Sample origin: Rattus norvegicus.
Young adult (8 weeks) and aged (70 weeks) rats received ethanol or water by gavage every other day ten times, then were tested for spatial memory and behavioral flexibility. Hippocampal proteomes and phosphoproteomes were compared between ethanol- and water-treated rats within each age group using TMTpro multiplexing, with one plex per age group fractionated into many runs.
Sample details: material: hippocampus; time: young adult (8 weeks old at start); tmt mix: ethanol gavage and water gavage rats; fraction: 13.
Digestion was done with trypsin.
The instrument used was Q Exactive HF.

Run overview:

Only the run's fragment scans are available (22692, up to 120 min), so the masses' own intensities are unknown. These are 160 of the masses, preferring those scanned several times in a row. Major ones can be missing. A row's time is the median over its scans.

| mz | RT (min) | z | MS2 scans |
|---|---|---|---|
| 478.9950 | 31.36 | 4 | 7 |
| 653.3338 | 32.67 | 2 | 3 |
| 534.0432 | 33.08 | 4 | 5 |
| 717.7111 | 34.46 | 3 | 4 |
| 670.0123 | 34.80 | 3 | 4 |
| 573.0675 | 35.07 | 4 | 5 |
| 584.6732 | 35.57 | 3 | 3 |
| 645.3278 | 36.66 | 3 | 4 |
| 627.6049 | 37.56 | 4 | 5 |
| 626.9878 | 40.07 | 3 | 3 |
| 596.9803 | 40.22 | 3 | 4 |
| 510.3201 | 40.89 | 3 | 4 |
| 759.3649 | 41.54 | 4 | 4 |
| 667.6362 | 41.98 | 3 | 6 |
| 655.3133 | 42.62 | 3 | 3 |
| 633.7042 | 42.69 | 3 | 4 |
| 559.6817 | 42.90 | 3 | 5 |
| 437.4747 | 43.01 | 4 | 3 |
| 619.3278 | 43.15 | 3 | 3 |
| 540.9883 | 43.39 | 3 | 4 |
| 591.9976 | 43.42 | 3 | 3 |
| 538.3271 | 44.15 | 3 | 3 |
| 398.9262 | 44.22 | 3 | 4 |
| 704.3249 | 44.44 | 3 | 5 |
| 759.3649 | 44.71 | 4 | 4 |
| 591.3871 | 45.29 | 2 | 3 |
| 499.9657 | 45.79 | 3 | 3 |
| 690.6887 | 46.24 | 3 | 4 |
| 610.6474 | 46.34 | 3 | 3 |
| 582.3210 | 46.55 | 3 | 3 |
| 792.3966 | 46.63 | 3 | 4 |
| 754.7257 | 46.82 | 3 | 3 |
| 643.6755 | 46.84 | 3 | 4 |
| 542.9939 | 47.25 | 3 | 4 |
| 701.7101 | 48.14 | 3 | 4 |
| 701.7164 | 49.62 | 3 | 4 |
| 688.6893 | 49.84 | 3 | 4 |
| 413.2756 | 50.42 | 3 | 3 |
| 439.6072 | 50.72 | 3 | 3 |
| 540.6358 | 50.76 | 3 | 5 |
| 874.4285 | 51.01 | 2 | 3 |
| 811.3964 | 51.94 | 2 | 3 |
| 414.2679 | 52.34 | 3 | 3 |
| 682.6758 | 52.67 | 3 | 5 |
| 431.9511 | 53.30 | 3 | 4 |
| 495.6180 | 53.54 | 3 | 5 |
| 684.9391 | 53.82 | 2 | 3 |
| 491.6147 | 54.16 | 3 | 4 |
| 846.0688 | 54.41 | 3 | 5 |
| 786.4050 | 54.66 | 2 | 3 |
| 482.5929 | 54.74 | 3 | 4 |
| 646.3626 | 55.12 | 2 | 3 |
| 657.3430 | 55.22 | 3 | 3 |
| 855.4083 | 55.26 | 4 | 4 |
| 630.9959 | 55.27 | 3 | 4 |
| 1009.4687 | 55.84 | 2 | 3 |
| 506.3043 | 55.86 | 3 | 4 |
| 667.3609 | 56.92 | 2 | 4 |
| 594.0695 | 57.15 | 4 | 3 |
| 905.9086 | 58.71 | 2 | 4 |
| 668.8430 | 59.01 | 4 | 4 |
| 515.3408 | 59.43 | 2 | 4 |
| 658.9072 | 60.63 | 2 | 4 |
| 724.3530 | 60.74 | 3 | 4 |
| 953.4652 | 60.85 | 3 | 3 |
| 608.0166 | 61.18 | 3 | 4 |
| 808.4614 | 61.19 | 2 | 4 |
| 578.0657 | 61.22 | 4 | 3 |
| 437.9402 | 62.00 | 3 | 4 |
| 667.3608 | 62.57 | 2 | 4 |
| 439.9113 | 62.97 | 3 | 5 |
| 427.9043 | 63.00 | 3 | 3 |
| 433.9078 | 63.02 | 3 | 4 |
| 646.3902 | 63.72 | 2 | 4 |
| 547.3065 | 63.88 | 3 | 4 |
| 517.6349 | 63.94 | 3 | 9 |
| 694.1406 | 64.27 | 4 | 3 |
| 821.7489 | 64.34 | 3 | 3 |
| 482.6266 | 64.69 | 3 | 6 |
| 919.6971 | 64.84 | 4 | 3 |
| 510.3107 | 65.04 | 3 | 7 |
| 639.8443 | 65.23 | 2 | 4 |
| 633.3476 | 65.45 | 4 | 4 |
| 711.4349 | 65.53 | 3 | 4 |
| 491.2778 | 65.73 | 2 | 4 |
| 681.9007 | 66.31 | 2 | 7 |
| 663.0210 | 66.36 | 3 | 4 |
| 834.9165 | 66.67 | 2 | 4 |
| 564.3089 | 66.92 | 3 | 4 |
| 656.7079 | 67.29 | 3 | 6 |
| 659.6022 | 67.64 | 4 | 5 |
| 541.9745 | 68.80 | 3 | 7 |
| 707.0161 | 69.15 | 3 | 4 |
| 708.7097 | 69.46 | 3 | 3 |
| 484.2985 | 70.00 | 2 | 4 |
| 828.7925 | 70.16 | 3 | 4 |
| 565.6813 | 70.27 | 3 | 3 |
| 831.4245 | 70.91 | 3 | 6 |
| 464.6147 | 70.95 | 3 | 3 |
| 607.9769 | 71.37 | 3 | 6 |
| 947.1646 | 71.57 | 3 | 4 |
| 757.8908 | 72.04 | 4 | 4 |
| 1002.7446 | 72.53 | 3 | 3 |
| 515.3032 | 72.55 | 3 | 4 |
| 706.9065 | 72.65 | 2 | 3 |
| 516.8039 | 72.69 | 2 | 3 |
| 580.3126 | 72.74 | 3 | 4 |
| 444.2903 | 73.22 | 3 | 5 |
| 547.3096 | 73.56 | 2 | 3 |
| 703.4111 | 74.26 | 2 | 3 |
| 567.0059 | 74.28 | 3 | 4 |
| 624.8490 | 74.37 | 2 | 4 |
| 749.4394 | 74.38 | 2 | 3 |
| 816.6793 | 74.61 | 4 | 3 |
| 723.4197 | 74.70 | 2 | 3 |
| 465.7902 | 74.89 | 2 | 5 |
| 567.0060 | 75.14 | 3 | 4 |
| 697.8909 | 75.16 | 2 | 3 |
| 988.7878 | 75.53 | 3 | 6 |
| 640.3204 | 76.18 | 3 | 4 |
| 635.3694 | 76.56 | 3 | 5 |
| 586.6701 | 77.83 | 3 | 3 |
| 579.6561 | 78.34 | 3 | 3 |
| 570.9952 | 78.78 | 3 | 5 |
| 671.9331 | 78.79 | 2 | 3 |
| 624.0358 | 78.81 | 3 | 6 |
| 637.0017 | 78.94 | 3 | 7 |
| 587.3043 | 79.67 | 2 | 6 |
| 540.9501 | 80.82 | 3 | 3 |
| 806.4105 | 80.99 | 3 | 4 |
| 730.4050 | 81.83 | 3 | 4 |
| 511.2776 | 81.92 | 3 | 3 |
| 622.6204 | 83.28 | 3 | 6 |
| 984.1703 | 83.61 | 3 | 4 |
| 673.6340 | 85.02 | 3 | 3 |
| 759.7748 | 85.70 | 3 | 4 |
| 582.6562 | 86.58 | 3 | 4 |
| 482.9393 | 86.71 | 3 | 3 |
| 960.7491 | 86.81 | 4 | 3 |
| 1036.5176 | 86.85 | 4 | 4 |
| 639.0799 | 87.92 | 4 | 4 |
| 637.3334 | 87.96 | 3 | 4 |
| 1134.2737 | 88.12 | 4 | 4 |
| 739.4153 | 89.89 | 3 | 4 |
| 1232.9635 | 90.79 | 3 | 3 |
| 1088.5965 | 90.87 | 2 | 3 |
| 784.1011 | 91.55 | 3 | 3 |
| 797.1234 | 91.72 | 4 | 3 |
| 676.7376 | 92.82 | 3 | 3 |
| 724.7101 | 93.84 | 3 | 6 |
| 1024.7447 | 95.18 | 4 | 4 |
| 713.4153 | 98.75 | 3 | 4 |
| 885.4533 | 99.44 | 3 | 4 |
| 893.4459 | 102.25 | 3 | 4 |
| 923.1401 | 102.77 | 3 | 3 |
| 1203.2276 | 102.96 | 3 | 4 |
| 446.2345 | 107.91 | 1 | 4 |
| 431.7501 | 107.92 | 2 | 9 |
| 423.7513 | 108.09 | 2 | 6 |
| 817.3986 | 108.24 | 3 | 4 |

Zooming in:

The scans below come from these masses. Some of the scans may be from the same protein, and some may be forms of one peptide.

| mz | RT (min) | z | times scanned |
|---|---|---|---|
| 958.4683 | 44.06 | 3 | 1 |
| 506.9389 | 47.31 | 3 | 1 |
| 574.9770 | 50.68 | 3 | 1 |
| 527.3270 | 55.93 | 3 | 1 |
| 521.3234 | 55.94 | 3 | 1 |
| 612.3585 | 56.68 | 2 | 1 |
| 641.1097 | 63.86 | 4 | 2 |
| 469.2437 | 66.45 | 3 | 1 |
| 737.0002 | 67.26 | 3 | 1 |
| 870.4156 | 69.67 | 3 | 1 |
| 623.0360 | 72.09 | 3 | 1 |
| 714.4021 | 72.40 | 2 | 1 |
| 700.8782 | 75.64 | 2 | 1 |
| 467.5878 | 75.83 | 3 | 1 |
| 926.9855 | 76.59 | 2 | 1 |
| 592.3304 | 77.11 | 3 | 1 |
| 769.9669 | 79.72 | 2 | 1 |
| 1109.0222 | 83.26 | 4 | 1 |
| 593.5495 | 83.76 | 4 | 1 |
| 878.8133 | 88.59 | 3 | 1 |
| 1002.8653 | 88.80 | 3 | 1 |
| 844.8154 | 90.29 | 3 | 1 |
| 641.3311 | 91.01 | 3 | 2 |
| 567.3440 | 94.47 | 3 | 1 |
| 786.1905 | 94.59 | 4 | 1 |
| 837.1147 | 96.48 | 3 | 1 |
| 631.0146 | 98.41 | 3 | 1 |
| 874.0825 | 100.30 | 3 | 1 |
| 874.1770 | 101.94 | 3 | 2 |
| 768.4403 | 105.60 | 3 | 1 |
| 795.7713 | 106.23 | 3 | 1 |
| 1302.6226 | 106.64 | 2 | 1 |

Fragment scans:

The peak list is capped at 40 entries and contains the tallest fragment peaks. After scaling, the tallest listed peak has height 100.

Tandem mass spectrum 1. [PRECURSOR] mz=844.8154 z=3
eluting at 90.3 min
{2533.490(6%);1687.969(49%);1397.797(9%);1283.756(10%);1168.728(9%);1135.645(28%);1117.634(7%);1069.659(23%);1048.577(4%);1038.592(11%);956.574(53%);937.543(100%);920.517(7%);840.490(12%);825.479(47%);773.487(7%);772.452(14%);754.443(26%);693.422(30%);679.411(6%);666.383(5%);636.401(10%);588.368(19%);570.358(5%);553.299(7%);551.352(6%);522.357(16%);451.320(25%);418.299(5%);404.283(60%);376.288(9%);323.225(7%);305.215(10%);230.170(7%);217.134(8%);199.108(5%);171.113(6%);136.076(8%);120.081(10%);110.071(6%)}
Possible sequences:
1. [TMTpro]-VPSPSALLVDNPTPFGNAK[TMTpro] (confidence 0.99)
Source protein: SH3 domain-binding protein 4 (Sh3bp4, Q9JJS5)
Peak annotations: y1 at 451.320 | y2 at 522.357 | y3 at 636.401 | y4 at 693.422 | y5 at 840.490 | y6 at 937.543 | y7 at 1038.592 | y8 at 1135.645 | b1 at 404.283 | b3 at 588.368 | b5 at 772.452 | b7 at 956.574 | b8 at 1069.659 | b9 at 1168.728 | b10 at 1283.756 | b11 at 1397.797 | y6-17 at 920.517 | y8-18 at 1117.634 | b3-18 at 570.358 | b5-18 at 754.443 | b6-18 at 825.479 | a1 at 376.288 | internal PT-28 at 171.113 | internal PT at 199.108 | internal PSPSAL at 553.299 | imm(F) at 120.081 | intact tag at 305.215

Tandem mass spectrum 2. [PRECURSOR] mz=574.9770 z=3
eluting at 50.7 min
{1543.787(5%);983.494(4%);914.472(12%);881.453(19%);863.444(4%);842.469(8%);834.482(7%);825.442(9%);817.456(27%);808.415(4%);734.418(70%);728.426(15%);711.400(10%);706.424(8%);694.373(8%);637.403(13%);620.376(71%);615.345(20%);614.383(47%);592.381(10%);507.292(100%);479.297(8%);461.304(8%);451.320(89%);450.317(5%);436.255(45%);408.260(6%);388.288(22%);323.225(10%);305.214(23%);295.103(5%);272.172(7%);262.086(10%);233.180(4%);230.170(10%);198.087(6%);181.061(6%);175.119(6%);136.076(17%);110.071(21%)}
Possible sequences:
1. [TMTpro]-MALNM[Oxidation]NNYK[TMTpro] (confidence 0.99)
Source protein: Lasp-2 (Nebl, A6JM82)
Peak annotations: y1 at 451.320 | y2 at 614.383 | y3 at 728.426 | y4 at 842.469 | b1 at 436.255 | b2 at 507.292 | b3 at 620.376 | b4 at 734.418 | b5 at 881.453 | y3-17 at 711.400 | y4-17 at 825.442 | b5-64 at 817.456 | b5-18 at 863.444 | a1 at 408.260 | a2 at 479.297 | a3 at 592.381 | a4 at 706.424 | internal NM[Oxidation] at 262.086 | imm(Y) at 136.076 | intact tag at 305.214

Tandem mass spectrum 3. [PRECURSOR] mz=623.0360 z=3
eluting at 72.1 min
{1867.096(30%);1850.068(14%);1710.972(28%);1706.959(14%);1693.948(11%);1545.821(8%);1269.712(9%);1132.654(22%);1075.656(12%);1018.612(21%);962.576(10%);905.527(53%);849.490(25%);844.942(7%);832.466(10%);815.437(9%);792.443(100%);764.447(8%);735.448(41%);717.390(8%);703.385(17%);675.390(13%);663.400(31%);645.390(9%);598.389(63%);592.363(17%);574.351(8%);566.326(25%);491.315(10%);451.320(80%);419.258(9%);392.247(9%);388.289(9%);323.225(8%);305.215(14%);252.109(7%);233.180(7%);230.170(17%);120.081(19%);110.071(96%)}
Possible sequences:
1. [TMTpro]-SVTAELLNHFK[TMTpro] (confidence 0.99)
Source protein: Ethanolamine-phosphate cytidylyltransferase (Pcyt2, O88637)
Peak annotations: y1 at 451.320 | y2 at 598.389 | y3 at 735.448 | y4 at 849.490 | y5 at 962.576 | y6 at 1075.656 | b1 at 392.247 | b2 at 491.315 | b3 at 592.363 | b4 at 663.400 | b5 at 792.443 | b6 at 905.527 | b7 at 1018.612 | b8 at 1132.654 | b9 at 1269.712 | y4-17 at 832.466 | b3-18 at 574.351 | b4-18 at 645.390 | a5 at 764.447 | p at 1867.096 | internal NH at 252.109 | imm(H) at 110.071 | imm(F) at 120.081 | intact tag at 305.215

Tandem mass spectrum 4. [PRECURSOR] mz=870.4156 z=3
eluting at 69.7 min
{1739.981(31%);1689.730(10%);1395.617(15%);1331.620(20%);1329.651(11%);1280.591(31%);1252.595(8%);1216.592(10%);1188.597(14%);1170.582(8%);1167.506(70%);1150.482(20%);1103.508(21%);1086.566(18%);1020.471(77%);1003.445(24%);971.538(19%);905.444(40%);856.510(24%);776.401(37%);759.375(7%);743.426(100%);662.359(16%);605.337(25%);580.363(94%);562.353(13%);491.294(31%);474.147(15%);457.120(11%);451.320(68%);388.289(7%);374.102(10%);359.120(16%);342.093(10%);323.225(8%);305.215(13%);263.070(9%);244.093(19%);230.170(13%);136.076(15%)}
Possible sequences:
1. [TMTpro]-WNGNEDM[Oxidation]IDQDDLYEK[TMTpro] (confidence 0.99)
Source protein: Prenylcysteine oxidase 1 (Pcyox1, Q99ML5)
Peak annotations: y1 at 451.320 | y2 at 580.363 | y3 at 743.426 | y4 at 856.510 | y5 at 971.538 | y6 at 1086.566 | y8 at 1329.651 | b1 at 491.294 | b2 at 605.337 | b3 at 662.359 | b4 at 776.401 | b5 at 905.444 | b6 at 1020.471 | b7 at 1167.506 | b8 at 1280.591 | b9 at 1395.617 | y2-18 at 562.353 | b4-17 at 759.375 | b6-17 at 1003.445 | b7-64 at 1103.508 | b7-17 at 1150.482 | b8-64 at 1216.592 | b9-64 at 1331.620 | b12-64 at 1689.730 | a8 at 1252.595 | internal NE at 244.093 | internal DM[Oxidation] at 263.070 | internal NED at 359.120 | internal DQDD at 474.147 | imm(Y) at 136.076 | intact tag at 305.215

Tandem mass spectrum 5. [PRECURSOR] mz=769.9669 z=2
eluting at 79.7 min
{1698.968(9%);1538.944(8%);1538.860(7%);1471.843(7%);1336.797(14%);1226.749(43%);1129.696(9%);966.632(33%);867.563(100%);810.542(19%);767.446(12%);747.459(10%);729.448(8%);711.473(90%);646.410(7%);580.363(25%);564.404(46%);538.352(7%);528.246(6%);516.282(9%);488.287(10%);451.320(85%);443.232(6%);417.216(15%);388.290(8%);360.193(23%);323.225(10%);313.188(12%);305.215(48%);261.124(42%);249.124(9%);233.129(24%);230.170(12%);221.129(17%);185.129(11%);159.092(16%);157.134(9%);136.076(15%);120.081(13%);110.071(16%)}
Possible sequences:
1. LAQPYVGVFLK[TMTpro] (confidence 0.99)
Source protein: Lon protease homolog, mitochondrial (Lonp1, Q924S5)
Peak annotations: y1 at 451.320 | y2 at 564.404 | y3 at 711.473 | y4 at 810.542 | y5 at 867.563 | y6 at 966.632 | y7 at 1129.696 | y8 at 1226.749 | b2 at 185.129 | b3 at 313.188 | a2 at 157.134 | internal PY-28 at 233.129 | internal PY at 261.124 | internal PYV at 360.193 | internal PYVG at 417.216 | internal PYVGV at 516.282 | imm(F) at 120.081 | imm(Y) at 136.076 | intact tag at 305.215

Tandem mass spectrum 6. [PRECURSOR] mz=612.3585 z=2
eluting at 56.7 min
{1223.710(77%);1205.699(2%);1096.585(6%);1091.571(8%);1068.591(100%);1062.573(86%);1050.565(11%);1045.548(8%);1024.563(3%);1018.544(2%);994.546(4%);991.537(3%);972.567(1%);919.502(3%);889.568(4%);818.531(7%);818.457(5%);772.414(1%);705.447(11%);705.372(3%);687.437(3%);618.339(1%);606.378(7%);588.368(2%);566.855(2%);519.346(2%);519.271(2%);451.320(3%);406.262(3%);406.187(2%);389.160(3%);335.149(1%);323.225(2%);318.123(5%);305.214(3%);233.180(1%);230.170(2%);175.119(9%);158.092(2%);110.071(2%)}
Possible sequences:
1. [TMTpro]-TLSVLAC[Carbamidomethyl]R (confidence 0.99)
Source protein: Ethanolamine-phosphate cytidylyltransferase (Pcyt2, O88637)
Peak annotations: y1 at 175.119 | y2 at 335.149 | y3 at 406.187 | y4 at 519.271 | y5 at 618.339 | y6 at 705.372 | y7 at 818.457 | b1 at 406.262 | b2 at 519.346 | b3 at 606.378 | b4 at 705.447 | b5 at 818.531 | b6 at 889.568 | y1-17 at 158.092 | y2-17 at 318.123 | y3-17 at 389.160 | b3-18 at 588.368 | b4-18 at 687.437 | p at 1223.710 | intact tag at 305.214

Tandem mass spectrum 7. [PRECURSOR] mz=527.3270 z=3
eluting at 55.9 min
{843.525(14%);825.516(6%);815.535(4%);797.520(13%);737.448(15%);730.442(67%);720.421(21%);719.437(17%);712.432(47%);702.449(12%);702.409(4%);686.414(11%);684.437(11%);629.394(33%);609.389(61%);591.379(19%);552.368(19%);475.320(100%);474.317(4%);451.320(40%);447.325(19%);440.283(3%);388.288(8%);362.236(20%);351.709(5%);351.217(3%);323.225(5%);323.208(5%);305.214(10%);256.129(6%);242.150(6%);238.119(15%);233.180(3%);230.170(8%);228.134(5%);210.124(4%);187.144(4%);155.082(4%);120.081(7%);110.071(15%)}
Possible sequences:
1. [TMTpro]-GLPGTLQGTK[TMTpro] (confidence 0.99)
Source protein: FAD-dependent oxidoreductase domain-containing protein 1 (Foxred1, A6JYJ8)
Peak annotations: y1 at 451.320 | y2 at 552.368 | y3 at 609.389 | y4 at 737.448 | b1 at 362.236 | b2 at 475.320 | b4 at 629.394 | b5 at 730.442 | b6 at 843.525 | y3-18 at 591.379 | y4-18 at 719.437 | y4-17 at 720.421 | b5-18 at 712.432 | b6-18 at 825.516 | a2 at 447.325 | a5 at 702.449 | a6 at 815.535 | internal PG at 155.082 | internal PGT-18 at 238.119 | internal LQ at 242.150 | internal PGT at 256.129 | intact tag at 305.214

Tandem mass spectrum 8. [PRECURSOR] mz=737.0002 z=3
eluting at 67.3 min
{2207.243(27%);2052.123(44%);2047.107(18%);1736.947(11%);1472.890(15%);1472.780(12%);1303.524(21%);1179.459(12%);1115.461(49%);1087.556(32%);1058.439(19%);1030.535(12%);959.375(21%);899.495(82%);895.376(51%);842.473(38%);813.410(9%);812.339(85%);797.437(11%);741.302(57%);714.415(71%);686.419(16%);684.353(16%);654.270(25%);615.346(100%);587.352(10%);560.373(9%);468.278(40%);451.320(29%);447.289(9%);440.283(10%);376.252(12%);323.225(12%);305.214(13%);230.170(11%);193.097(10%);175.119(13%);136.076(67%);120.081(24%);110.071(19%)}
Possible sequences:
1. [TMTpro]-YFVQGMGYM[Oxidation]ASSC[Carbamidomethyl]MTR (confidence 0.99)
Source protein: Protein NDRG2 (Ndrg2, Q8VBU2)
Peak annotations: y1 at 175.119 | y5 at 654.270 | y6 at 741.302 | y7 at 812.339 | y8 at 959.375 | y10 at 1179.459 | b1 at 468.278 | b2 at 615.346 | b3 at 714.415 | b4 at 842.473 | b5 at 899.495 | b6 at 1030.535 | b7 at 1087.556 | y8-64 at 895.376 | y9-64 at 1058.439 | y10-64 at 1115.461 | y12-64 at 1303.524 | a1 at 440.283 | a2 at 587.352 | a3 at 686.419 | imm(F) at 120.081 | imm(Y) at 136.076 | intact tag at 305.214

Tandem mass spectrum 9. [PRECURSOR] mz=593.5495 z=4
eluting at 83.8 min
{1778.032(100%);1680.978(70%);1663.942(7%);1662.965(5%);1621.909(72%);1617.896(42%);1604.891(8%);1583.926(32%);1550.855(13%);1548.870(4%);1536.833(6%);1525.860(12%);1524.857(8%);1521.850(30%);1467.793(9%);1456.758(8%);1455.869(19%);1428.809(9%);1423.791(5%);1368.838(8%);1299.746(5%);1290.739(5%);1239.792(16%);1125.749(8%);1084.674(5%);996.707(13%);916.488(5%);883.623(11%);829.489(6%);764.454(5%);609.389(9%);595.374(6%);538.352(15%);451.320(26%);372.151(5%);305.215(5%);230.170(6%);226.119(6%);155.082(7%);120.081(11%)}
Possible sequences:
1. NQELESVDEGLLQFC[Carbamidomethyl]ASK[TMTpro] (confidence 0.90)
Source protein: Rab3 GTPase-activating protein non-catalytic subunit (Rab3gap2, Q5U1Z0)
Peak annotations: y1 at 451.320 | y2 at 538.352 | y3 at 609.389 | y5 at 916.488 | b3 at 372.151 | imm(F) at 120.081 | intact tag at 305.215

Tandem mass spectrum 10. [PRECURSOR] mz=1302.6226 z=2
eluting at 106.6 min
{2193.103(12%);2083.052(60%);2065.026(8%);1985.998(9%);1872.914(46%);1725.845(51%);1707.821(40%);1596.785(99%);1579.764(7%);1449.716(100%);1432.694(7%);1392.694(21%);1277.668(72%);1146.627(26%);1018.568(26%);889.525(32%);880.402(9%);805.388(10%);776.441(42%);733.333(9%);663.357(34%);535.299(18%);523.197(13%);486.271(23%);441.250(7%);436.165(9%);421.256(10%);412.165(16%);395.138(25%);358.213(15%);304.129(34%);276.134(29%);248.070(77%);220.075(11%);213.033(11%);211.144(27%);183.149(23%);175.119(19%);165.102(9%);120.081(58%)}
Possible sequences:
1. SC[Carbamidomethyl]FQPLFQFGDMQEIIQNFVR (confidence 0.99)
Source protein: Protein NDRG2 (Ndrg2, Q8VBU2)
Peak annotations: y1 at 175.119 | y3 at 421.256 | y4 at 535.299 | y5 at 663.357 | y6 at 776.441 | y7 at 889.525 | y8 at 1018.568 | y9 at 1146.627 | y10 at 1277.668 | y11 at 1392.694 | y12 at 1449.716 | y13 at 1596.785 | b2 at 248.070 | b3 at 395.138 | b4 at 523.197 | b6 at 733.333 | b7 at 880.402 | y12-17 at 1432.694 | y13-17 at 1579.764 | y14-17 at 1707.821 | y17-17 at 2065.026 | a2 at 220.075 | internal PL-28 at 183.149 | internal PL at 211.144 | internal FQ at 276.134 | internal PLF at 358.213 | internal C[Carbamidomethyl]FQ at 436.165 | internal FQPL at 486.271 | imm(F) at 120.081

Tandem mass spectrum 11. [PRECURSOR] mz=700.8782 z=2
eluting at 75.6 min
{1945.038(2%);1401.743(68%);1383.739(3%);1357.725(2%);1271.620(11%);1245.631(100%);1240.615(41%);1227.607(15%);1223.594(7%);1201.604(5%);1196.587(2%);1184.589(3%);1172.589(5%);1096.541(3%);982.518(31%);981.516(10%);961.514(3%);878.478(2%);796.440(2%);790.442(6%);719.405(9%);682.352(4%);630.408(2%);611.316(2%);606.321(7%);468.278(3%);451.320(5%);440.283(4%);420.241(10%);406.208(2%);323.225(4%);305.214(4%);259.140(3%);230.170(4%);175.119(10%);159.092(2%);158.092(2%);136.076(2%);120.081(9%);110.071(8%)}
Possible sequences:
1. [TMTpro]-DWLASTFTR (confidence 0.99)
Source protein: Phosphodiesterase (Pde1a, A0A8I5Y792)
Peak annotations: y1 at 175.119 | y5 at 611.316 | y6 at 682.352 | y8 at 981.516 | b1 at 420.241 | b2 at 606.321 | b3 at 719.405 | b4 at 790.442 | y1-17 at 158.092 | y2-17 at 259.140 | y3-17 at 406.208 | imm(F) at 120.081 | imm(W) at 159.092 | intact tag at 305.214

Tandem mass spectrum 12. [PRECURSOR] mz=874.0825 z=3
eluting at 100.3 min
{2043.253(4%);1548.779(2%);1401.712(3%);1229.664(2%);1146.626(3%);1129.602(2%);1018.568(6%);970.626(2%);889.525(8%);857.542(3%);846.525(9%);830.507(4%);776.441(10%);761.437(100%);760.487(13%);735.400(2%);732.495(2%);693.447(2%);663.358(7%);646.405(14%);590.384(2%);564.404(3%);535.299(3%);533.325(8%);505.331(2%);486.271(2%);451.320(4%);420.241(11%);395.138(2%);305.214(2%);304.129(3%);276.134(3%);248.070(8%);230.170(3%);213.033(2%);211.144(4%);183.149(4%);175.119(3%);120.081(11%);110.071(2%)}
Against scan 10, this peptide measures about 16.00 Da heavier. Recurring here: scan 10's b3, y1, y4, y5, y6, y7, y8 and y9.
Possible sequences:
1. SC[Carbamidomethyl]FQPLFQFGDM[Oxidation]QEIIQNFVR (confidence 0.80)
2. SC[Carbamidomethyl]FQP[Oxidation]LFQFGDMQEIIQNFVR (confidence 0.10)
Source protein: Protein NDRG2 (Ndrg2, Q8VBU2)
Peak annotations (top candidate): y1 at 175.119 | y4 at 535.299 | y5 at 663.358 | y6 at 776.441 | y7 at 889.525 | y8 at 1018.568 | y9 at 1146.626 | b2 at 248.070 | b3 at 395.138 | y9-17 at 1129.602 | y10-64 at 1229.664 | y12-64 at 1401.712 | y13-64 at 1548.779 | internal FQPL at 486.271 | imm(F) at 120.081

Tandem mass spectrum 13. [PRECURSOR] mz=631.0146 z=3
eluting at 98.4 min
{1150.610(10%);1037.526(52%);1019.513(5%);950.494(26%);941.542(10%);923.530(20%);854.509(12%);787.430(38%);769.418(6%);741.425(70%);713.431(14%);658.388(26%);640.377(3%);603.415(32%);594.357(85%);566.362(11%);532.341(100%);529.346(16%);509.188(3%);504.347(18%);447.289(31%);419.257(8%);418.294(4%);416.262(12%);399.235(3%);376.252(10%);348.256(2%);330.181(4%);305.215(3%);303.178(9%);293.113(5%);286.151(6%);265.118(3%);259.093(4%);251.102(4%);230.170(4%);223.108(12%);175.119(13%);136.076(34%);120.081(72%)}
Possible sequences:
1. [TMTpro]-AAFFLSYEELLQR (confidence 0.99)
Source protein: Inter-alpha-trypsin inhibitor heavy chain 5 (Itih5, M0RAR2)
Peak annotations: y1 at 175.119 | y2 at 303.178 | y3 at 416.262 | y4 at 529.346 | y5 at 658.388 | y6 at 787.430 | y7 at 950.494 | y8 at 1037.526 | y9 at 1150.610 | b1 at 376.252 | b2 at 447.289 | b3 at 594.357 | b4 at 741.425 | b5 at 854.509 | b6 at 941.542 | y2-17 at 286.151 | y3-17 at 399.235 | y5-18 at 640.377 | y6-18 at 769.418 | y8-18 at 1019.513 | b6-18 at 923.530 | a1 at 348.256 | a3 at 566.362 | a4 at 713.431 | internal SY-28 at 223.108 | internal SY at 251.102 | internal EE at 259.093 | internal YE-28 at 265.118 | internal YE at 293.113 | internal SYEE at 509.188 | imm(F) at 120.081 | imm(Y) at 136.076 | intact tag at 305.215

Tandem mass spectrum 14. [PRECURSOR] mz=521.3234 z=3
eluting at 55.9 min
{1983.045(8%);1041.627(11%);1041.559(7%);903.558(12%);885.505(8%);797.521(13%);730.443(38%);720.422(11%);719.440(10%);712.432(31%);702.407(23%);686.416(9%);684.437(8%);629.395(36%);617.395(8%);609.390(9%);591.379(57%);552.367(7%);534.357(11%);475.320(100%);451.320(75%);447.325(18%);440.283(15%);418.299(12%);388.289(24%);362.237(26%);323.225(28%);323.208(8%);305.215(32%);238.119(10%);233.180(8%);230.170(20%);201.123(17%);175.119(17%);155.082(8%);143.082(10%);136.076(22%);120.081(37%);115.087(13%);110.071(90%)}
Possible sequences: no confident match

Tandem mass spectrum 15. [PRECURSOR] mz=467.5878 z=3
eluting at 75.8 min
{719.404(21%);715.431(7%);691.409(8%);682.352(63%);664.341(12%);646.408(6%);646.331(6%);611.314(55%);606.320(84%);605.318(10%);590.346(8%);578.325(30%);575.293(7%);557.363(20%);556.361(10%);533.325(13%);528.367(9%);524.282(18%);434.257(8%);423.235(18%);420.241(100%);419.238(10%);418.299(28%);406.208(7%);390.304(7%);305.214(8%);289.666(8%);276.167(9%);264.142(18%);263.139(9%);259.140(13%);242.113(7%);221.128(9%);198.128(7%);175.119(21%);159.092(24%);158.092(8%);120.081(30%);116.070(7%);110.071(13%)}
Same neutral mass as scan 11, in a different charge state and at about the same time. Shared peaks include that scan's b1, b2, b3, y1, y5 and y6.
Possible sequences:
1. [TMTpro]-DWLASTFTR (confidence 0.99)
Source protein: Phosphodiesterase (Pde1a, A0A8I5Y792)
Peak annotations: y1 at 175.119 | y2 at 276.167 | y3 at 423.235 | y4 at 524.282 | y5 at 611.314 | y6 at 682.352 | b1 at 420.241 | b2 at 606.320 | b3 at 719.404 | y1-17 at 158.092 | y2-17 at 259.140 | y3-17 at 406.208 | y6-18 at 664.341 | a2 at 578.325 | a3 at 691.409 | imm(F) at 120.081 | imm(W) at 159.092 | intact tag at 305.214

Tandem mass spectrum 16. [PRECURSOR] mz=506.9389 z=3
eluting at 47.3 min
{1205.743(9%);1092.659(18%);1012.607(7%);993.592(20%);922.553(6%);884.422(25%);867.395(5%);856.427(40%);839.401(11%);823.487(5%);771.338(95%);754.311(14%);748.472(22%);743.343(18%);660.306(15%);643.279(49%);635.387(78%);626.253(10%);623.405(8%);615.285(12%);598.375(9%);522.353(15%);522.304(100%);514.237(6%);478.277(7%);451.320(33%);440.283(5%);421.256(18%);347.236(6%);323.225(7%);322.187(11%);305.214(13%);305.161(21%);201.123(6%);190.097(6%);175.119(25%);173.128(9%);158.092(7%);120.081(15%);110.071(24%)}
Possible sequences:
1. NNREEQIITVFR (confidence 0.99)
Source protein: Endoribonuclease LACTB2 (Lactb2, Q561R9)
Peak annotations: y1 at 175.119 | y2 at 322.187 | y3 at 421.256 | y4 at 522.304 | y5 at 635.387 | y6 at 748.472 | b4 at 514.237 | b5 at 643.279 | b6 at 771.338 | b7 at 884.422 | y1-17 at 158.092 | y2-17 at 305.161 | b5-17 at 626.253 | b6-17 at 754.311 | b7-17 at 867.395 | a5 at 615.285 | a6 at 743.343 | a7 at 856.427 | internal TV-28 at 173.128 | internal TV at 201.123 | imm(F) at 120.081

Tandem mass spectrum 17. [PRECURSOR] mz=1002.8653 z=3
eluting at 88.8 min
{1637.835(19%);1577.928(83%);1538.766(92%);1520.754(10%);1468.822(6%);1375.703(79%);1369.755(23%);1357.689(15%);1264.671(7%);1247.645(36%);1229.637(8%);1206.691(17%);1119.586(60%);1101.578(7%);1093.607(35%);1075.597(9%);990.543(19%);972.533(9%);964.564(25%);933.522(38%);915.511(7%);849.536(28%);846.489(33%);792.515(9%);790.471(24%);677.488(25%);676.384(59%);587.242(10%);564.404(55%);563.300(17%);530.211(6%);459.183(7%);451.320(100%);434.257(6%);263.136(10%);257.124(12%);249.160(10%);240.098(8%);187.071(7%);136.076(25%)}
Possible sequences:
1. [TMTpro]-EEIIGSGEQQYVYIEDGDLIK[TMTpro] (confidence 0.99)
Source protein: Endoribonuclease LACTB2 (Lactb2, Q561R9)
Peak annotations: y1 at 451.320 | y2 at 564.404 | y3 at 677.488 | y4 at 792.515 | y5 at 849.536 | y6 at 964.564 | y7 at 1093.607 | y8 at 1206.691 | y9 at 1369.755 | y10 at 1468.822 | b1 at 434.257 | b2 at 563.300 | b3 at 676.384 | b5 at 846.489 | b6 at 933.522 | b7 at 990.543 | b8 at 1119.586 | b9 at 1247.645 | b10 at 1375.703 | b11 at 1538.766 | b12 at 1637.835 | y7-18 at 1075.597 | b6-18 at 915.511 | b7-18 at 972.533 | b8-18 at 1101.578 | b9-18 at 1229.637 | b10-18 at 1357.689 | b11-18 at 1520.754 | internal GE at 187.071 | internal QQ at 257.124 | imm(Y) at 136.076

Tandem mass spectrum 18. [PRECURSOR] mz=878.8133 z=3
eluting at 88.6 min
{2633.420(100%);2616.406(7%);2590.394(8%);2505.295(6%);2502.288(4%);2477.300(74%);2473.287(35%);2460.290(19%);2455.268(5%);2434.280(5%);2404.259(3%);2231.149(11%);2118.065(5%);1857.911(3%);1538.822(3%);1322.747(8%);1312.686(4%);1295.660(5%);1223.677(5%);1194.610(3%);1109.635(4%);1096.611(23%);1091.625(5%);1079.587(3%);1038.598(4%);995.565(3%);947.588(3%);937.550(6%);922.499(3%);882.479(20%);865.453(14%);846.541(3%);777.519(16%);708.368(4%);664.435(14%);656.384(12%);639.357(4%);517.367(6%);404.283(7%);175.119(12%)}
Possible sequences:
1. [TMTpro]-VLFIC[Carbamidomethyl]TANVTDTIPEPLRDR (confidence 0.99)
Source protein: Lon protease homolog, mitochondrial (Lonp1, Q924S5)
Peak annotations: y1 at 175.119 | y5 at 656.384 | y7 at 882.479 | y8 at 995.565 | y9 at 1096.611 | y11 at 1312.686 | y16 at 1857.911 | y18 at 2118.065 | y19 at 2231.149 | b1 at 404.283 | b2 at 517.367 | b3 at 664.435 | b4 at 777.519 | b5 at 937.550 | b6 at 1038.598 | b7 at 1109.635 | b8 at 1223.677 | b9 at 1322.747 | b11 at 1538.822 | y5-17 at 639.357 | y7-17 at 865.453 | y9-17 at 1079.587 | y10-17 at 1194.610 | y11-17 at 1295.660 | b7-18 at 1091.625 | internal PEPLRD at 708.368

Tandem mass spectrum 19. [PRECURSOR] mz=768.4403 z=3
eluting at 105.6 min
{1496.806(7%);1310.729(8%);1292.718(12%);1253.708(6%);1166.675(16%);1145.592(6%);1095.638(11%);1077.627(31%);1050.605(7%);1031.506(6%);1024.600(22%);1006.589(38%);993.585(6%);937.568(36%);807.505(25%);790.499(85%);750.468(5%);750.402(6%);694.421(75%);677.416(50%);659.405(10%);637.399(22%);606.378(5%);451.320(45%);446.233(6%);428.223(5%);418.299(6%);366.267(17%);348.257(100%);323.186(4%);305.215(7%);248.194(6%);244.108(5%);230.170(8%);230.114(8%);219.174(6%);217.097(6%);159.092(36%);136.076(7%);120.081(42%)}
Possible sequences:
1. [TMTpro]-LTSALFSAASGWLGWK[TMTpro] (confidence 0.99)
Source protein: Rab3 GTPase-activating protein non-catalytic subunit (Rab3gap2, Q5U1Z0)
Peak annotations: y1 at 451.320 | y2 at 637.399 | y3 at 694.421 | y4 at 807.505 | y5 at 993.585 | y6 at 1050.605 | b1 at 418.299 | b3 at 606.378 | b4 at 677.416 | b5 at 790.499 | b6 at 937.568 | b7 at 1024.600 | b8 at 1095.638 | b9 at 1166.675 | b10 at 1253.708 | b11 at 1310.729 | b12 at 1496.806 | b4-18 at 659.405 | b7-18 at 1006.589 | b8-18 at 1077.627 | b11-18 at 1292.718 | internal SAA at 230.114 | internal GW at 244.108 | imm(F) at 120.081 | imm(W) at 159.092 | intact tag at 305.215

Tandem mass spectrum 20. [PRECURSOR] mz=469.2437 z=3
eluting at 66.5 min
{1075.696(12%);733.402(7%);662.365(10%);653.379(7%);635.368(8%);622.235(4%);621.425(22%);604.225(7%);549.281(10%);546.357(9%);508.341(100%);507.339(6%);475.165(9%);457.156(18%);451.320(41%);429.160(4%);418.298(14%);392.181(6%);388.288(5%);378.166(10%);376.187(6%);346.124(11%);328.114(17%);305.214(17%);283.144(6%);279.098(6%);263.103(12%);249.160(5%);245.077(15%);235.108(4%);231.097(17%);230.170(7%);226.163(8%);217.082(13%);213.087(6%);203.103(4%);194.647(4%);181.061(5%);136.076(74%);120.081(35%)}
Possible sequences:
1. DETEFYLGK[TMTpro] (confidence 0.99)
Source protein: Large ribosomal subunit protein eL33 (Rpl35a, P04646)
Peak annotations: y1 at 451.320 | y1^2 at 226.163 | y2 at 508.341 | y3 at 621.425 | b2 at 245.077 | b3 at 346.124 | b4 at 475.165 | b5 at 622.235 | b3-18 at 328.114 | b4-18 at 457.156 | b5-18 at 604.225 | a2 at 217.082 | internal ET-28 at 203.103 | internal ET-18 at 213.087 | internal ET at 231.097 | internal TEF at 378.166 | imm(F) at 120.081 | imm(Y) at 136.076 | intact tag at 305.214

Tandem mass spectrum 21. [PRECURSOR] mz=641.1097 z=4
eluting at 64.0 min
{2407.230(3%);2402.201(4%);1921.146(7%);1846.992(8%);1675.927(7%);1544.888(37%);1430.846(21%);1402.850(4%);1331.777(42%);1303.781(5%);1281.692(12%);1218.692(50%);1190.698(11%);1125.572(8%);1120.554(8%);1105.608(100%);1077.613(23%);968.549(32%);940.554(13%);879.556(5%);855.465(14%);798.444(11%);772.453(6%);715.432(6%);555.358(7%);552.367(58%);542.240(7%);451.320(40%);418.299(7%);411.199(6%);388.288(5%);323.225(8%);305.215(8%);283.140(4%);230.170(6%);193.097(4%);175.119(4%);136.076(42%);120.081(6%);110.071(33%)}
Possible sequences:
1. [TMTpro]-IHQDGIHILVNMNGYTK[TMTpro] (confidence 0.99)
Source protein: UDP-N-acetylglucosamine--peptide N-acetylglucosaminyltransferase 110 kDa subunit (Ogt, P56558)
Peak annotations: y1 at 451.320 | y2 at 552.367 | y3 at 715.432 | y4 at 772.453 | b1 at 418.299 | b2 at 555.358 | b4 at 798.444 | b5 at 855.465 | b6 at 968.549 | b7 at 1105.608 | b8 at 1218.692 | b9 at 1331.777 | b10 at 1430.846 | b11 at 1544.888 | b12 at 1675.927 | b14 at 1846.992 | a6 at 940.554 | a7 at 1077.613 | a8 at 1190.698 | a9 at 1303.781 | a10 at 1402.850 | imm(H) at 110.071 | imm(Y) at 136.076 | intact tag at 305.215

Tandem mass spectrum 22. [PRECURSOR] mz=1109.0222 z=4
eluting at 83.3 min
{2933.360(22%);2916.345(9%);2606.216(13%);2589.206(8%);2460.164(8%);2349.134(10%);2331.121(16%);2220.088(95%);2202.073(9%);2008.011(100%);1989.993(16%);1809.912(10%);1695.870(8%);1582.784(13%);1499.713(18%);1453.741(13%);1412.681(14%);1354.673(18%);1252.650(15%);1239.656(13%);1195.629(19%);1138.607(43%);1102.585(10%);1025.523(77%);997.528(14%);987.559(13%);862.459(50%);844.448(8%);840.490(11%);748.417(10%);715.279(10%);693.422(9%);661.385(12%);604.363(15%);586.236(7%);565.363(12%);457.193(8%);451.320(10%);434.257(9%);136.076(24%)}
Possible sequences:
1. [TMTpro]-EGLGSNYLGGC[Carbamidomethyl]SPTEEEEPDPTNLEVDHDFFQNK[TMTpro] (confidence 0.99)
Source protein: FAD-dependent oxidoreductase domain-containing protein 1 (Foxred1, A6JYJ8)
Peak annotations: y1 at 451.320 | y2 at 565.363 | y3 at 693.422 | y4 at 840.490 | y5 at 987.559 | y6 at 1102.585 | y7 at 1239.656 | y8 at 1354.673 | y9 at 1453.741 | y10 at 1582.784 | y11 at 1695.870 | y12 at 1809.912 | y14 at 2008.011 | y16 at 2220.088 | y17 at 2349.134 | b1 at 434.257 | b3 at 604.363 | b4 at 661.385 | b5 at 748.417 | b6 at 862.459 | b7 at 1025.523 | b8 at 1138.607 | b9 at 1195.629 | b10 at 1252.650 | b11 at 1412.681 | b12 at 1499.713 | y14-18 at 1989.993 | y16-18 at 2202.073 | y17-18 at 2331.121 | y18-18 at 2460.164 | y19-18 at 2589.206 | y22-18 at 2916.345 | b6-18 at 844.448 | a7 at 997.528 | internal PTEE at 457.193 | internal PTEEE at 586.236 | internal PTEEEE at 715.279 | imm(Y) at 136.076

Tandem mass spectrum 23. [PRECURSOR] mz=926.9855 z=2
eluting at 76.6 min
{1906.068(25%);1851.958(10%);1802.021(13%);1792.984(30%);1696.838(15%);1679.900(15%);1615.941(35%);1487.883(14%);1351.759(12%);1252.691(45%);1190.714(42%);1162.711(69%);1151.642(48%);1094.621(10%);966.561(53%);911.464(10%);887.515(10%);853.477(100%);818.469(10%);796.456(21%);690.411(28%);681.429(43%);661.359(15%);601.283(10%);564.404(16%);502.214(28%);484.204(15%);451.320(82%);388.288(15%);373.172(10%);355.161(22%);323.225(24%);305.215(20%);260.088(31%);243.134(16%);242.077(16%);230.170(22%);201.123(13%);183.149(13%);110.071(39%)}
Possible sequences:
1. DGSLEVTGQLGDVMK[TMTpro] (confidence 0.99)
Source protein: Lon protease homolog, mitochondrial (Lonp1, Q924S5)
Peak annotations: y1 at 451.320 | y3 at 681.429 | y4 at 796.456 | y5 at 853.477 | y6 at 966.561 | y7 at 1094.621 | y8 at 1151.642 | y9 at 1252.691 | y10 at 1351.759 | b3 at 260.088 | b4 at 373.172 | b5 at 502.214 | b6 at 601.283 | b3-18 at 242.077 | b4-18 at 355.161 | b5-18 at 484.204 | internal SL at 201.123 | internal LE at 243.134 | intact tag at 305.215

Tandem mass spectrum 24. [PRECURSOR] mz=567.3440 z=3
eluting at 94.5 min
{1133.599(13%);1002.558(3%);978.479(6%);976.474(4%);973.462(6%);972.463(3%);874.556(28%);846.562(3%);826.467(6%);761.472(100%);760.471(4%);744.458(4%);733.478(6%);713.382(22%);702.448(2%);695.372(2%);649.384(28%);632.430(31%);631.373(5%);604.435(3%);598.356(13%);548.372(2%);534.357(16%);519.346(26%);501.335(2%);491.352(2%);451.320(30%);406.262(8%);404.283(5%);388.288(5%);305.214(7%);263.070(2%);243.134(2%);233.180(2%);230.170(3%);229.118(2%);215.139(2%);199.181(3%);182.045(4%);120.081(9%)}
Possible sequences:
1. [TMTpro]-TLLELLDM[Oxidation]K[TMTpro] (confidence 0.99)
Source protein: Uridine-cytidine kinase (Uckl1, A0A8I6GA89)
Peak annotations: y1 at 451.320 | y2 at 598.356 | y3 at 713.382 | y4 at 826.467 | b1 at 406.262 | b2 at 519.346 | b3 at 632.430 | b4 at 761.472 | b5 at 874.556 | y2-64 at 534.357 | y3-64 at 649.384 | y3-18 at 695.372 | b2-18 at 501.335 | a2 at 491.352 | a3 at 604.435 | a4 at 733.478 | a5 at 846.562 | internal LE-28 at 215.139 | internal LD at 229.118 | internal LE at 243.134 | internal DM[Oxidation] at 263.070 | intact tag at 305.214

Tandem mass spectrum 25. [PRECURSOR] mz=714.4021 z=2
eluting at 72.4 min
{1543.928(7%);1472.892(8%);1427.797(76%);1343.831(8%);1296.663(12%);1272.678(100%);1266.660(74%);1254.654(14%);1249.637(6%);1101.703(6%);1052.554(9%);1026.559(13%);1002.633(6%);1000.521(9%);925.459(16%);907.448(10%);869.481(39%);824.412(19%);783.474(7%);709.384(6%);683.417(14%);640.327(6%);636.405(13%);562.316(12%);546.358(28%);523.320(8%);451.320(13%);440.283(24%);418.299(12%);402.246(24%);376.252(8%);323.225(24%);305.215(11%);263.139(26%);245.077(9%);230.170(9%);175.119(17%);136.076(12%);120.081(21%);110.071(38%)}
Possible sequences:
1. [TMTpro]-AFLFQDVQR (confidence 0.99)
Source protein: Protein kinase C-binding protein NELL1 (Nell1, Q62919)
Peak annotations: y1 at 175.119 | y3 at 402.246 | y8 at 1052.554 | b1 at 376.252 | b2 at 523.320 | b3 at 636.405 | b4 at 783.474 | b6 at 1026.559 | p at 1427.797 | imm(F) at 120.081 | intact tag at 305.215

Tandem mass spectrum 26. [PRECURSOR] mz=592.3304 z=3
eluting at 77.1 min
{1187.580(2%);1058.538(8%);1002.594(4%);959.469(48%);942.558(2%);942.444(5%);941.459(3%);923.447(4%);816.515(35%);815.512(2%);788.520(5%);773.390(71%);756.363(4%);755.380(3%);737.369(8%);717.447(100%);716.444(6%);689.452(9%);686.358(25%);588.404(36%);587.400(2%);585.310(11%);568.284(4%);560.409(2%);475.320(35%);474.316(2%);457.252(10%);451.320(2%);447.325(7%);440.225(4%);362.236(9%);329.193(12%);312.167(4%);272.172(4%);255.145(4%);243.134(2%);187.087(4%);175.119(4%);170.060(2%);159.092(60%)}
Possible sequences:
1. [TMTpro]-GILEVWSTQQGPR (confidence 0.99)
Source protein: Rab3 GTPase-activating protein non-catalytic subunit (Rab3gap2, Q5U1Z0)
Peak annotations: y1 at 175.119 | y2 at 272.172 | y3 at 329.193 | y4 at 457.252 | y5 at 585.310 | y6 at 686.358 | y7 at 773.390 | y8 at 959.469 | y9 at 1058.538 | y10 at 1187.580 | b1 at 362.236 | b2 at 475.320 | b3 at 588.404 | b4 at 717.447 | b5 at 816.515 | b6 at 1002.594 | y2-17 at 255.145 | y3-17 at 312.167 | y4-17 at 440.225 | y5-17 at 568.284 | y7-18 at 755.380 | y7-17 at 756.363 | y8-18 at 941.459 | y8-17 at 942.444 | a2 at 447.325 | a3 at 560.409 | a4 at 689.452 | a5 at 788.520 | internal LE at 243.134 | imm(W) at 159.092

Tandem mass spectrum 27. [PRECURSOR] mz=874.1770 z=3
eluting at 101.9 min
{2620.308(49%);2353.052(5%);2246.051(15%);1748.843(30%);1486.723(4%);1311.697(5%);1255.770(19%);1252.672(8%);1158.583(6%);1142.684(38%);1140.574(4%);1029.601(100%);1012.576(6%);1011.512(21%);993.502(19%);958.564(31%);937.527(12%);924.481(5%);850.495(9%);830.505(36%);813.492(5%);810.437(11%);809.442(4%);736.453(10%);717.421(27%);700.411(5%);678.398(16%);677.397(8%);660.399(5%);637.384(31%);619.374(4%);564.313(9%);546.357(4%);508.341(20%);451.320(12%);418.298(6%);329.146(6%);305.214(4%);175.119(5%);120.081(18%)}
Possible sequences:
1. [TMTpro]-LQNGLQALLISDLSNVEGK[TMTpro] (confidence 0.99)
Source protein: Nardilysin (Nrdc, P47245)
Peak annotations: y1 at 451.320 | y2 at 508.341 | y3 at 637.384 | y4 at 736.453 | y5 at 850.495 | y6 at 937.527 | y9 at 1252.672 | b1 at 418.298 | b2 at 546.357 | b3 at 660.399 | b4 at 717.421 | b5 at 830.505 | b6 at 958.564 | b7 at 1029.601 | b8 at 1142.684 | b9 at 1255.770 | y3-18 at 619.374 | b7-17 at 1012.576 | intact tag at 305.214

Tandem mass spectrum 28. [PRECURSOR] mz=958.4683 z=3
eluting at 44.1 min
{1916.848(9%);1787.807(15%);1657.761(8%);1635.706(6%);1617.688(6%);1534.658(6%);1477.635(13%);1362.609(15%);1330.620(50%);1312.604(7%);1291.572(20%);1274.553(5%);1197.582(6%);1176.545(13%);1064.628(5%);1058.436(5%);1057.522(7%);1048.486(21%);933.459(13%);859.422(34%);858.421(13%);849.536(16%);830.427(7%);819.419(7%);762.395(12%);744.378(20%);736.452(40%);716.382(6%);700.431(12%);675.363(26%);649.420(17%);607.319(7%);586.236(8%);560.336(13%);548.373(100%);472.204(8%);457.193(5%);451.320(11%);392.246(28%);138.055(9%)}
Possible sequences:
1. [TMTpro]-SPADSGNDQDAN[Deamidated]GTSSSQLSTPK[TMTpro] (confidence 0.98)
Source protein: Neuronal migration protein doublecortin (Dcx, Q9ESI7)
Peak annotations: y1 at 451.320 | y2 at 548.373 | y3 at 649.420 | y4 at 736.452 | y5 at 849.536 | y7 at 1064.628 | b1 at 392.246 | b3 at 560.336 | b4 at 675.363 | b5 at 762.395 | b6 at 819.419 | b7 at 933.459 | b8 at 1048.486 | b9 at 1176.545 | b10 at 1291.572 | b11 at 1362.609 | b12 at 1477.635 | b13 at 1534.658 | b14 at 1635.706 | b5-18 at 744.378 | b10-17 at 1274.553 | b14-18 at 1617.688

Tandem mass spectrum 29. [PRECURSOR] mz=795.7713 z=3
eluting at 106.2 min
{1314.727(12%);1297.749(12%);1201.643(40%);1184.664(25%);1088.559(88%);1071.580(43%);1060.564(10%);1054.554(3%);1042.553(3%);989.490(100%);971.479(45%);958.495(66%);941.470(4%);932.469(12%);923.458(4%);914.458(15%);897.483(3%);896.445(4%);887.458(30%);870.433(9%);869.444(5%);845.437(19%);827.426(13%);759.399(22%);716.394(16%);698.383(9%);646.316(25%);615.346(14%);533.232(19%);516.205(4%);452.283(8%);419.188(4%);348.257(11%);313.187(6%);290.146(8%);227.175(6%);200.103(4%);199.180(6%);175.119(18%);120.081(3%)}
Possible sequences:
1. [TMTpro]-FYTESGVLLLAQLLNEDR (confidence 0.99)
Source protein: a variant or close relative of Rab3 GTPase-activating protein non-catalytic subunit (Rab3gap2, Q5U1Z0)
Peak annotations: y1 at 175.119 | y2 at 290.146 | y3 at 419.188 | y4 at 533.232 | y5 at 646.316 | y6 at 759.399 | y7 at 887.458 | y8 at 958.495 | y9 at 1071.580 | y10 at 1184.664 | y11 at 1297.749 | b1 at 452.283 | b2 at 615.346 | b3 at 716.394 | b4 at 845.437 | b5 at 932.469 | b6 at 989.490 | b7 at 1088.559 | b8 at 1201.643 | b9 at 1314.727 | y4-17 at 516.205 | y7-18 at 869.444 | y7-17 at 870.433 | y8-17 at 941.470 | y9-17 at 1054.554 | b3-18 at 698.383 | b4-18 at 827.426 | b5-18 at 914.458 | b6-18 at 971.479 | a7 at 1060.564 | internal LL-28 at 199.180 | internal AQ at 200.103 | internal LL at 227.175 | internal LAQ at 313.187 | imm(F) at 120.081

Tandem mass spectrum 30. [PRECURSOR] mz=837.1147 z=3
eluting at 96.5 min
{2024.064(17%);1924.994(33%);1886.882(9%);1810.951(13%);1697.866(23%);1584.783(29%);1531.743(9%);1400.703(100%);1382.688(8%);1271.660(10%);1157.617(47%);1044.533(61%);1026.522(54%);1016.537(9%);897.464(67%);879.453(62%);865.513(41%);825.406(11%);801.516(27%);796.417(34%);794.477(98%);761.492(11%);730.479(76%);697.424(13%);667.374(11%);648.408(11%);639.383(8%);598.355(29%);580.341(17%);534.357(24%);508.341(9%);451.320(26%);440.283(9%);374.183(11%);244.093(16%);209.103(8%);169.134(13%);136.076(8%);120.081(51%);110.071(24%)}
Possible sequences:
1. [TMTpro]-AGFSETFLNEMIAPVM[Oxidation]K[TMTpro] (confidence 0.99)
Source protein: Prenylcysteine oxidase 1 (Pcyox1, Q99ML5)
Peak annotations: y1 at 451.320 | y2 at 598.355 | y3 at 697.424 | y4 at 794.477 | y5 at 865.513 | b3 at 580.341 | b4 at 667.374 | b5 at 796.417 | b6 at 897.464 | b7 at 1044.533 | b8 at 1157.617 | b9 at 1271.660 | b10 at 1400.703 | b11 at 1531.743 | y2-64 at 534.357 | y4-64 at 730.479 | y5-64 at 801.516 | b6-18 at 879.453 | b7-18 at 1026.522 | b10-18 at 1382.688 | b13-18 at 1697.866 | a4 at 639.383 | a7 at 1016.537 | internal NE at 244.093 | imm(F) at 120.081

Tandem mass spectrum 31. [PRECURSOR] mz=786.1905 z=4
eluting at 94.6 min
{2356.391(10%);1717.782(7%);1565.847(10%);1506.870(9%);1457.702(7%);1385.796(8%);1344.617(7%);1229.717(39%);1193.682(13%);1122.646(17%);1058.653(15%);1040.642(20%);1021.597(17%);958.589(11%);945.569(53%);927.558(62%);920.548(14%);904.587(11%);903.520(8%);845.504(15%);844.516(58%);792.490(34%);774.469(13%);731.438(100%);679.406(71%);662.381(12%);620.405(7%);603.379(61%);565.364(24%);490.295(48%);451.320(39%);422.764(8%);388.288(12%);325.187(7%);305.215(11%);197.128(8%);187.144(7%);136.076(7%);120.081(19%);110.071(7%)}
Possible sequences:
1. [TMTpro]-GQIQITINGFSISN[Deamidated]GLATTQINNK[TMTpro] (confidence 0.90)
Source protein: UDP-N-acetylglucosamine--peptide N-acetylglucosaminyltransferase 110 kDa subunit (Ogt, P56558)
Peak annotations: y1 at 451.320 | y2 at 565.364 | y3 at 679.406 | y4 at 792.490 | y5 at 920.548 | y6 at 1021.597 | y7 at 1122.646 | y8 at 1193.682 | y12 at 1565.847 | b2 at 490.295 | b3 at 603.379 | b4 at 731.438 | b5 at 844.516 | b6 at 945.569 | b7 at 1058.653 | b9 at 1229.717 | y3-17 at 662.381 | y5-17 at 903.520 | b6-18 at 927.558 | b7-18 at 1040.642 | imm(F) at 120.081 | intact tag at 305.215

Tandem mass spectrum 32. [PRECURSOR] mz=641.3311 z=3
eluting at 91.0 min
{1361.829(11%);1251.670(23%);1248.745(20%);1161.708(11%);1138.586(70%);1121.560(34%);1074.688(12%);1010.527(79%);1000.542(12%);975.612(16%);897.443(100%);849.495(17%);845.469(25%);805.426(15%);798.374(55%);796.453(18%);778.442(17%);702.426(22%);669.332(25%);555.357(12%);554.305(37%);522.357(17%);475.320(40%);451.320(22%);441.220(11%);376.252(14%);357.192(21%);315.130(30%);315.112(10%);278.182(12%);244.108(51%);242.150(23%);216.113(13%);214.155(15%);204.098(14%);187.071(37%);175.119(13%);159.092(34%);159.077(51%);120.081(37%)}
Possible sequences:
1. DAQIGWIQIVEDLHER (confidence 0.99)
Source protein: Rab3 GTPase-activating protein non-catalytic subunit (Rab3gap2, Q5U1Z0)
Peak annotations: y1 at 175.119 | y3 at 441.220 | y4 at 554.305 | y5 at 669.332 | y6 at 798.374 | y7 at 897.443 | y8 at 1010.527 | y9 at 1138.586 | y10 at 1251.670 | b2 at 187.071 | b3 at 315.130 | y9-17 at 1121.560 | a2 at 159.077 | internal QI-28 at 214.155 | internal GW-28 at 216.113 | internal QI at 242.150 | internal GW at 244.108 | internal IGW at 357.192 | imm(W) at 159.092

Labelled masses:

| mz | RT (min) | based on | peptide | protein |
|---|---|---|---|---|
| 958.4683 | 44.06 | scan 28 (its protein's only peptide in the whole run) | [TMTpro]-SPADSGNDQDAN[Deamidated]GTSSSQLSTPK[TMTpro] | Dcx (rests on one peptide) |
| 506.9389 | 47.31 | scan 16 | NNREEQIITVFR | Lactb2 |
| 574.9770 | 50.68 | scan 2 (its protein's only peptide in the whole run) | [TMTpro]-MALNM[Oxidation]NNYK[TMTpro] | Nebl (rests on one peptide) |
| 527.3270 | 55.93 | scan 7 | [TMTpro]-GLPGTLQGTK[TMTpro] | Foxred1 |
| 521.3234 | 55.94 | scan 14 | not assigned | - |
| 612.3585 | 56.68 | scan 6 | [TMTpro]-TLSVLAC[Carbamidomethyl]R | Pcyt2 |
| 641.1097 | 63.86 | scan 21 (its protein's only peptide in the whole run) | [TMTpro]-IHQDGIHILVNMNGYTK[TMTpro] | Ogt (rests on one peptide) |
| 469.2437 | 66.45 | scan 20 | DETEFYLGK[TMTpro] | Rpl35a |
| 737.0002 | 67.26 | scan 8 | [TMTpro]-YFVQGMGYM[Oxidation]ASSC[Carbamidomethyl]MTR | Ndrg2 |
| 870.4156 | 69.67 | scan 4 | [TMTpro]-WNGNEDM[Oxidation]IDQDDLYEK[TMTpro] | Pcyox1 |
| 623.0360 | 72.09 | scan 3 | [TMTpro]-SVTAELLNHFK[TMTpro] | Pcyt2 |
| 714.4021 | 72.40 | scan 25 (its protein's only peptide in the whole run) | [TMTpro]-AFLFQDVQR | Nell1 (rests on one peptide) |
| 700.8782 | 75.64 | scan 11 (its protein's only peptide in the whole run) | [TMTpro]-DWLASTFTR | Pde1a (rests on one peptide) |
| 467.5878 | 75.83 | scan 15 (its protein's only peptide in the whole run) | [TMTpro]-DWLASTFTR | Pde1a (rests on one peptide) |
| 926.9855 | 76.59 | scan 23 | DGSLEVTGQLGDVMK[TMTpro] | Lonp1 |
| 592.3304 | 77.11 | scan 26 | [TMTpro]-GILEVWSTQQGPR | Rab3gap2 |
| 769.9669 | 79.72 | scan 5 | LAQPYVGVFLK[TMTpro] | Lonp1 |
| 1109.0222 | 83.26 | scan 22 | [TMTpro]-EGLGSNYLGGC[Carbamidomethyl]SPTEEEEPDPTNLEVDHDFFQNK[TMTpro] | Foxred1 |
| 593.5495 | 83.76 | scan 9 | NQELESVDEGLLQFC[Carbamidomethyl]ASK[TMTpro] | Rab3gap2 |
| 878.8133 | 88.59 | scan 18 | [TMTpro]-VLFIC[Carbamidomethyl]TANVTDTIPEPLRDR | Lonp1 |
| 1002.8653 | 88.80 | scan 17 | [TMTpro]-EEIIGSGEQQYVYIEDGDLIK[TMTpro] | Lactb2 |
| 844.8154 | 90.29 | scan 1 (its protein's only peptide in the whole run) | [TMTpro]-VPSPSALLVDNPTPFGNAK[TMTpro] | Sh3bp4 (rests on one peptide) |
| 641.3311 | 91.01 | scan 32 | DAQIGWIQIVEDLHER | Rab3gap2 |
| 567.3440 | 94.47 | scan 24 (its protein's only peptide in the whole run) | [TMTpro]-TLLELLDM[Oxidation]K[TMTpro] | Uckl1 (rests on one peptide) |
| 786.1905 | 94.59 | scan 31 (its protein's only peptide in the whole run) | [TMTpro]-GQIQITINGFSISN[Deamidated]GLATTQINNK[TMTpro] | Ogt (rests on one peptide) |
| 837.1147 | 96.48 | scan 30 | [TMTpro]-AGFSETFLNEMIAPVM[Oxidation]K[TMTpro] | Pcyox1 |
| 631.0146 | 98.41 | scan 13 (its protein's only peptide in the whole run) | [TMTpro]-AAFFLSYEELLQR | Itih5 (rests on one peptide) |
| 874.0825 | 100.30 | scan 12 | SC[Carbamidomethyl]FQPLFQFGDM[Oxidation]QEIIQNFVR (site uncertain) | Ndrg2 |
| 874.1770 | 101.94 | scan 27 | [TMTpro]-LQNGLQALLISDLSNVEGK[TMTpro] | Nrdc |
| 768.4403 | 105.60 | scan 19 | [TMTpro]-LTSALFSAASGWLGWK[TMTpro] | Rab3gap2 |
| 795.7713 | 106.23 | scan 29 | [TMTpro]-FYTESGVLLLAQLLNEDR | a variant or close relative of Rab3gap2 |
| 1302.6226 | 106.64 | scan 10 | SC[Carbamidomethyl]FQPLFQFGDMQEIIQNFVR | Ndrg2 |

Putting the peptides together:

- Scans 3 and 6: 2 peptides of Ethanolamine-phosphate cytidylyltransferase (Pcyt2, O88637). These scans cover residues 290-297 and 309-319 of its 404 residues.
- Scans 4 and 30: 2 peptides of Prenylcysteine oxidase 1 (Pcyox1, Q99ML5). These scans cover residues 206-222 and 484-499 of its 504 residues.
- Scans 5, 18 and 23: 3 peptides of Lon protease homolog, mitochondrial (Lonp1, Q924S5). These scans cover residues 147-157, 623-642 and 787-801 of its 950 residues.
- Scans 7 and 22: 2 peptides of FAD-dependent oxidoreductase domain-containing protein 1 (Foxred1, A6JYJ8). These scans cover residues 308-317 and 354-387 of its 487 residues.
- Scans 8, 10 and 12: 2 peptides of Protein NDRG2 (Ndrg2, Q8VBU2). These scans cover residues 77-97 and 309-324 of its 371 residues.
- Scans 9, 19, 26, 29 and 32: 5 peptides of Rab3 GTPase-activating protein non-catalytic subunit (Rab3gap2, Q5U1Z0) or of its close relatives.
- Scans 16 and 17: 2 peptides of Endoribonuclease LACTB2 (Lactb2, Q561R9). These scans cover residues 111-131 and 218-229 of its 288 residues.
- Scans 21 and 31: 2 peptides of UDP-N-acetylglucosamine--peptide N-acetylglucosaminyltransferase 110 kDa subunit (Ogt, P56558). These scans cover residues 618-634 and 783-806 of its 1036 residues.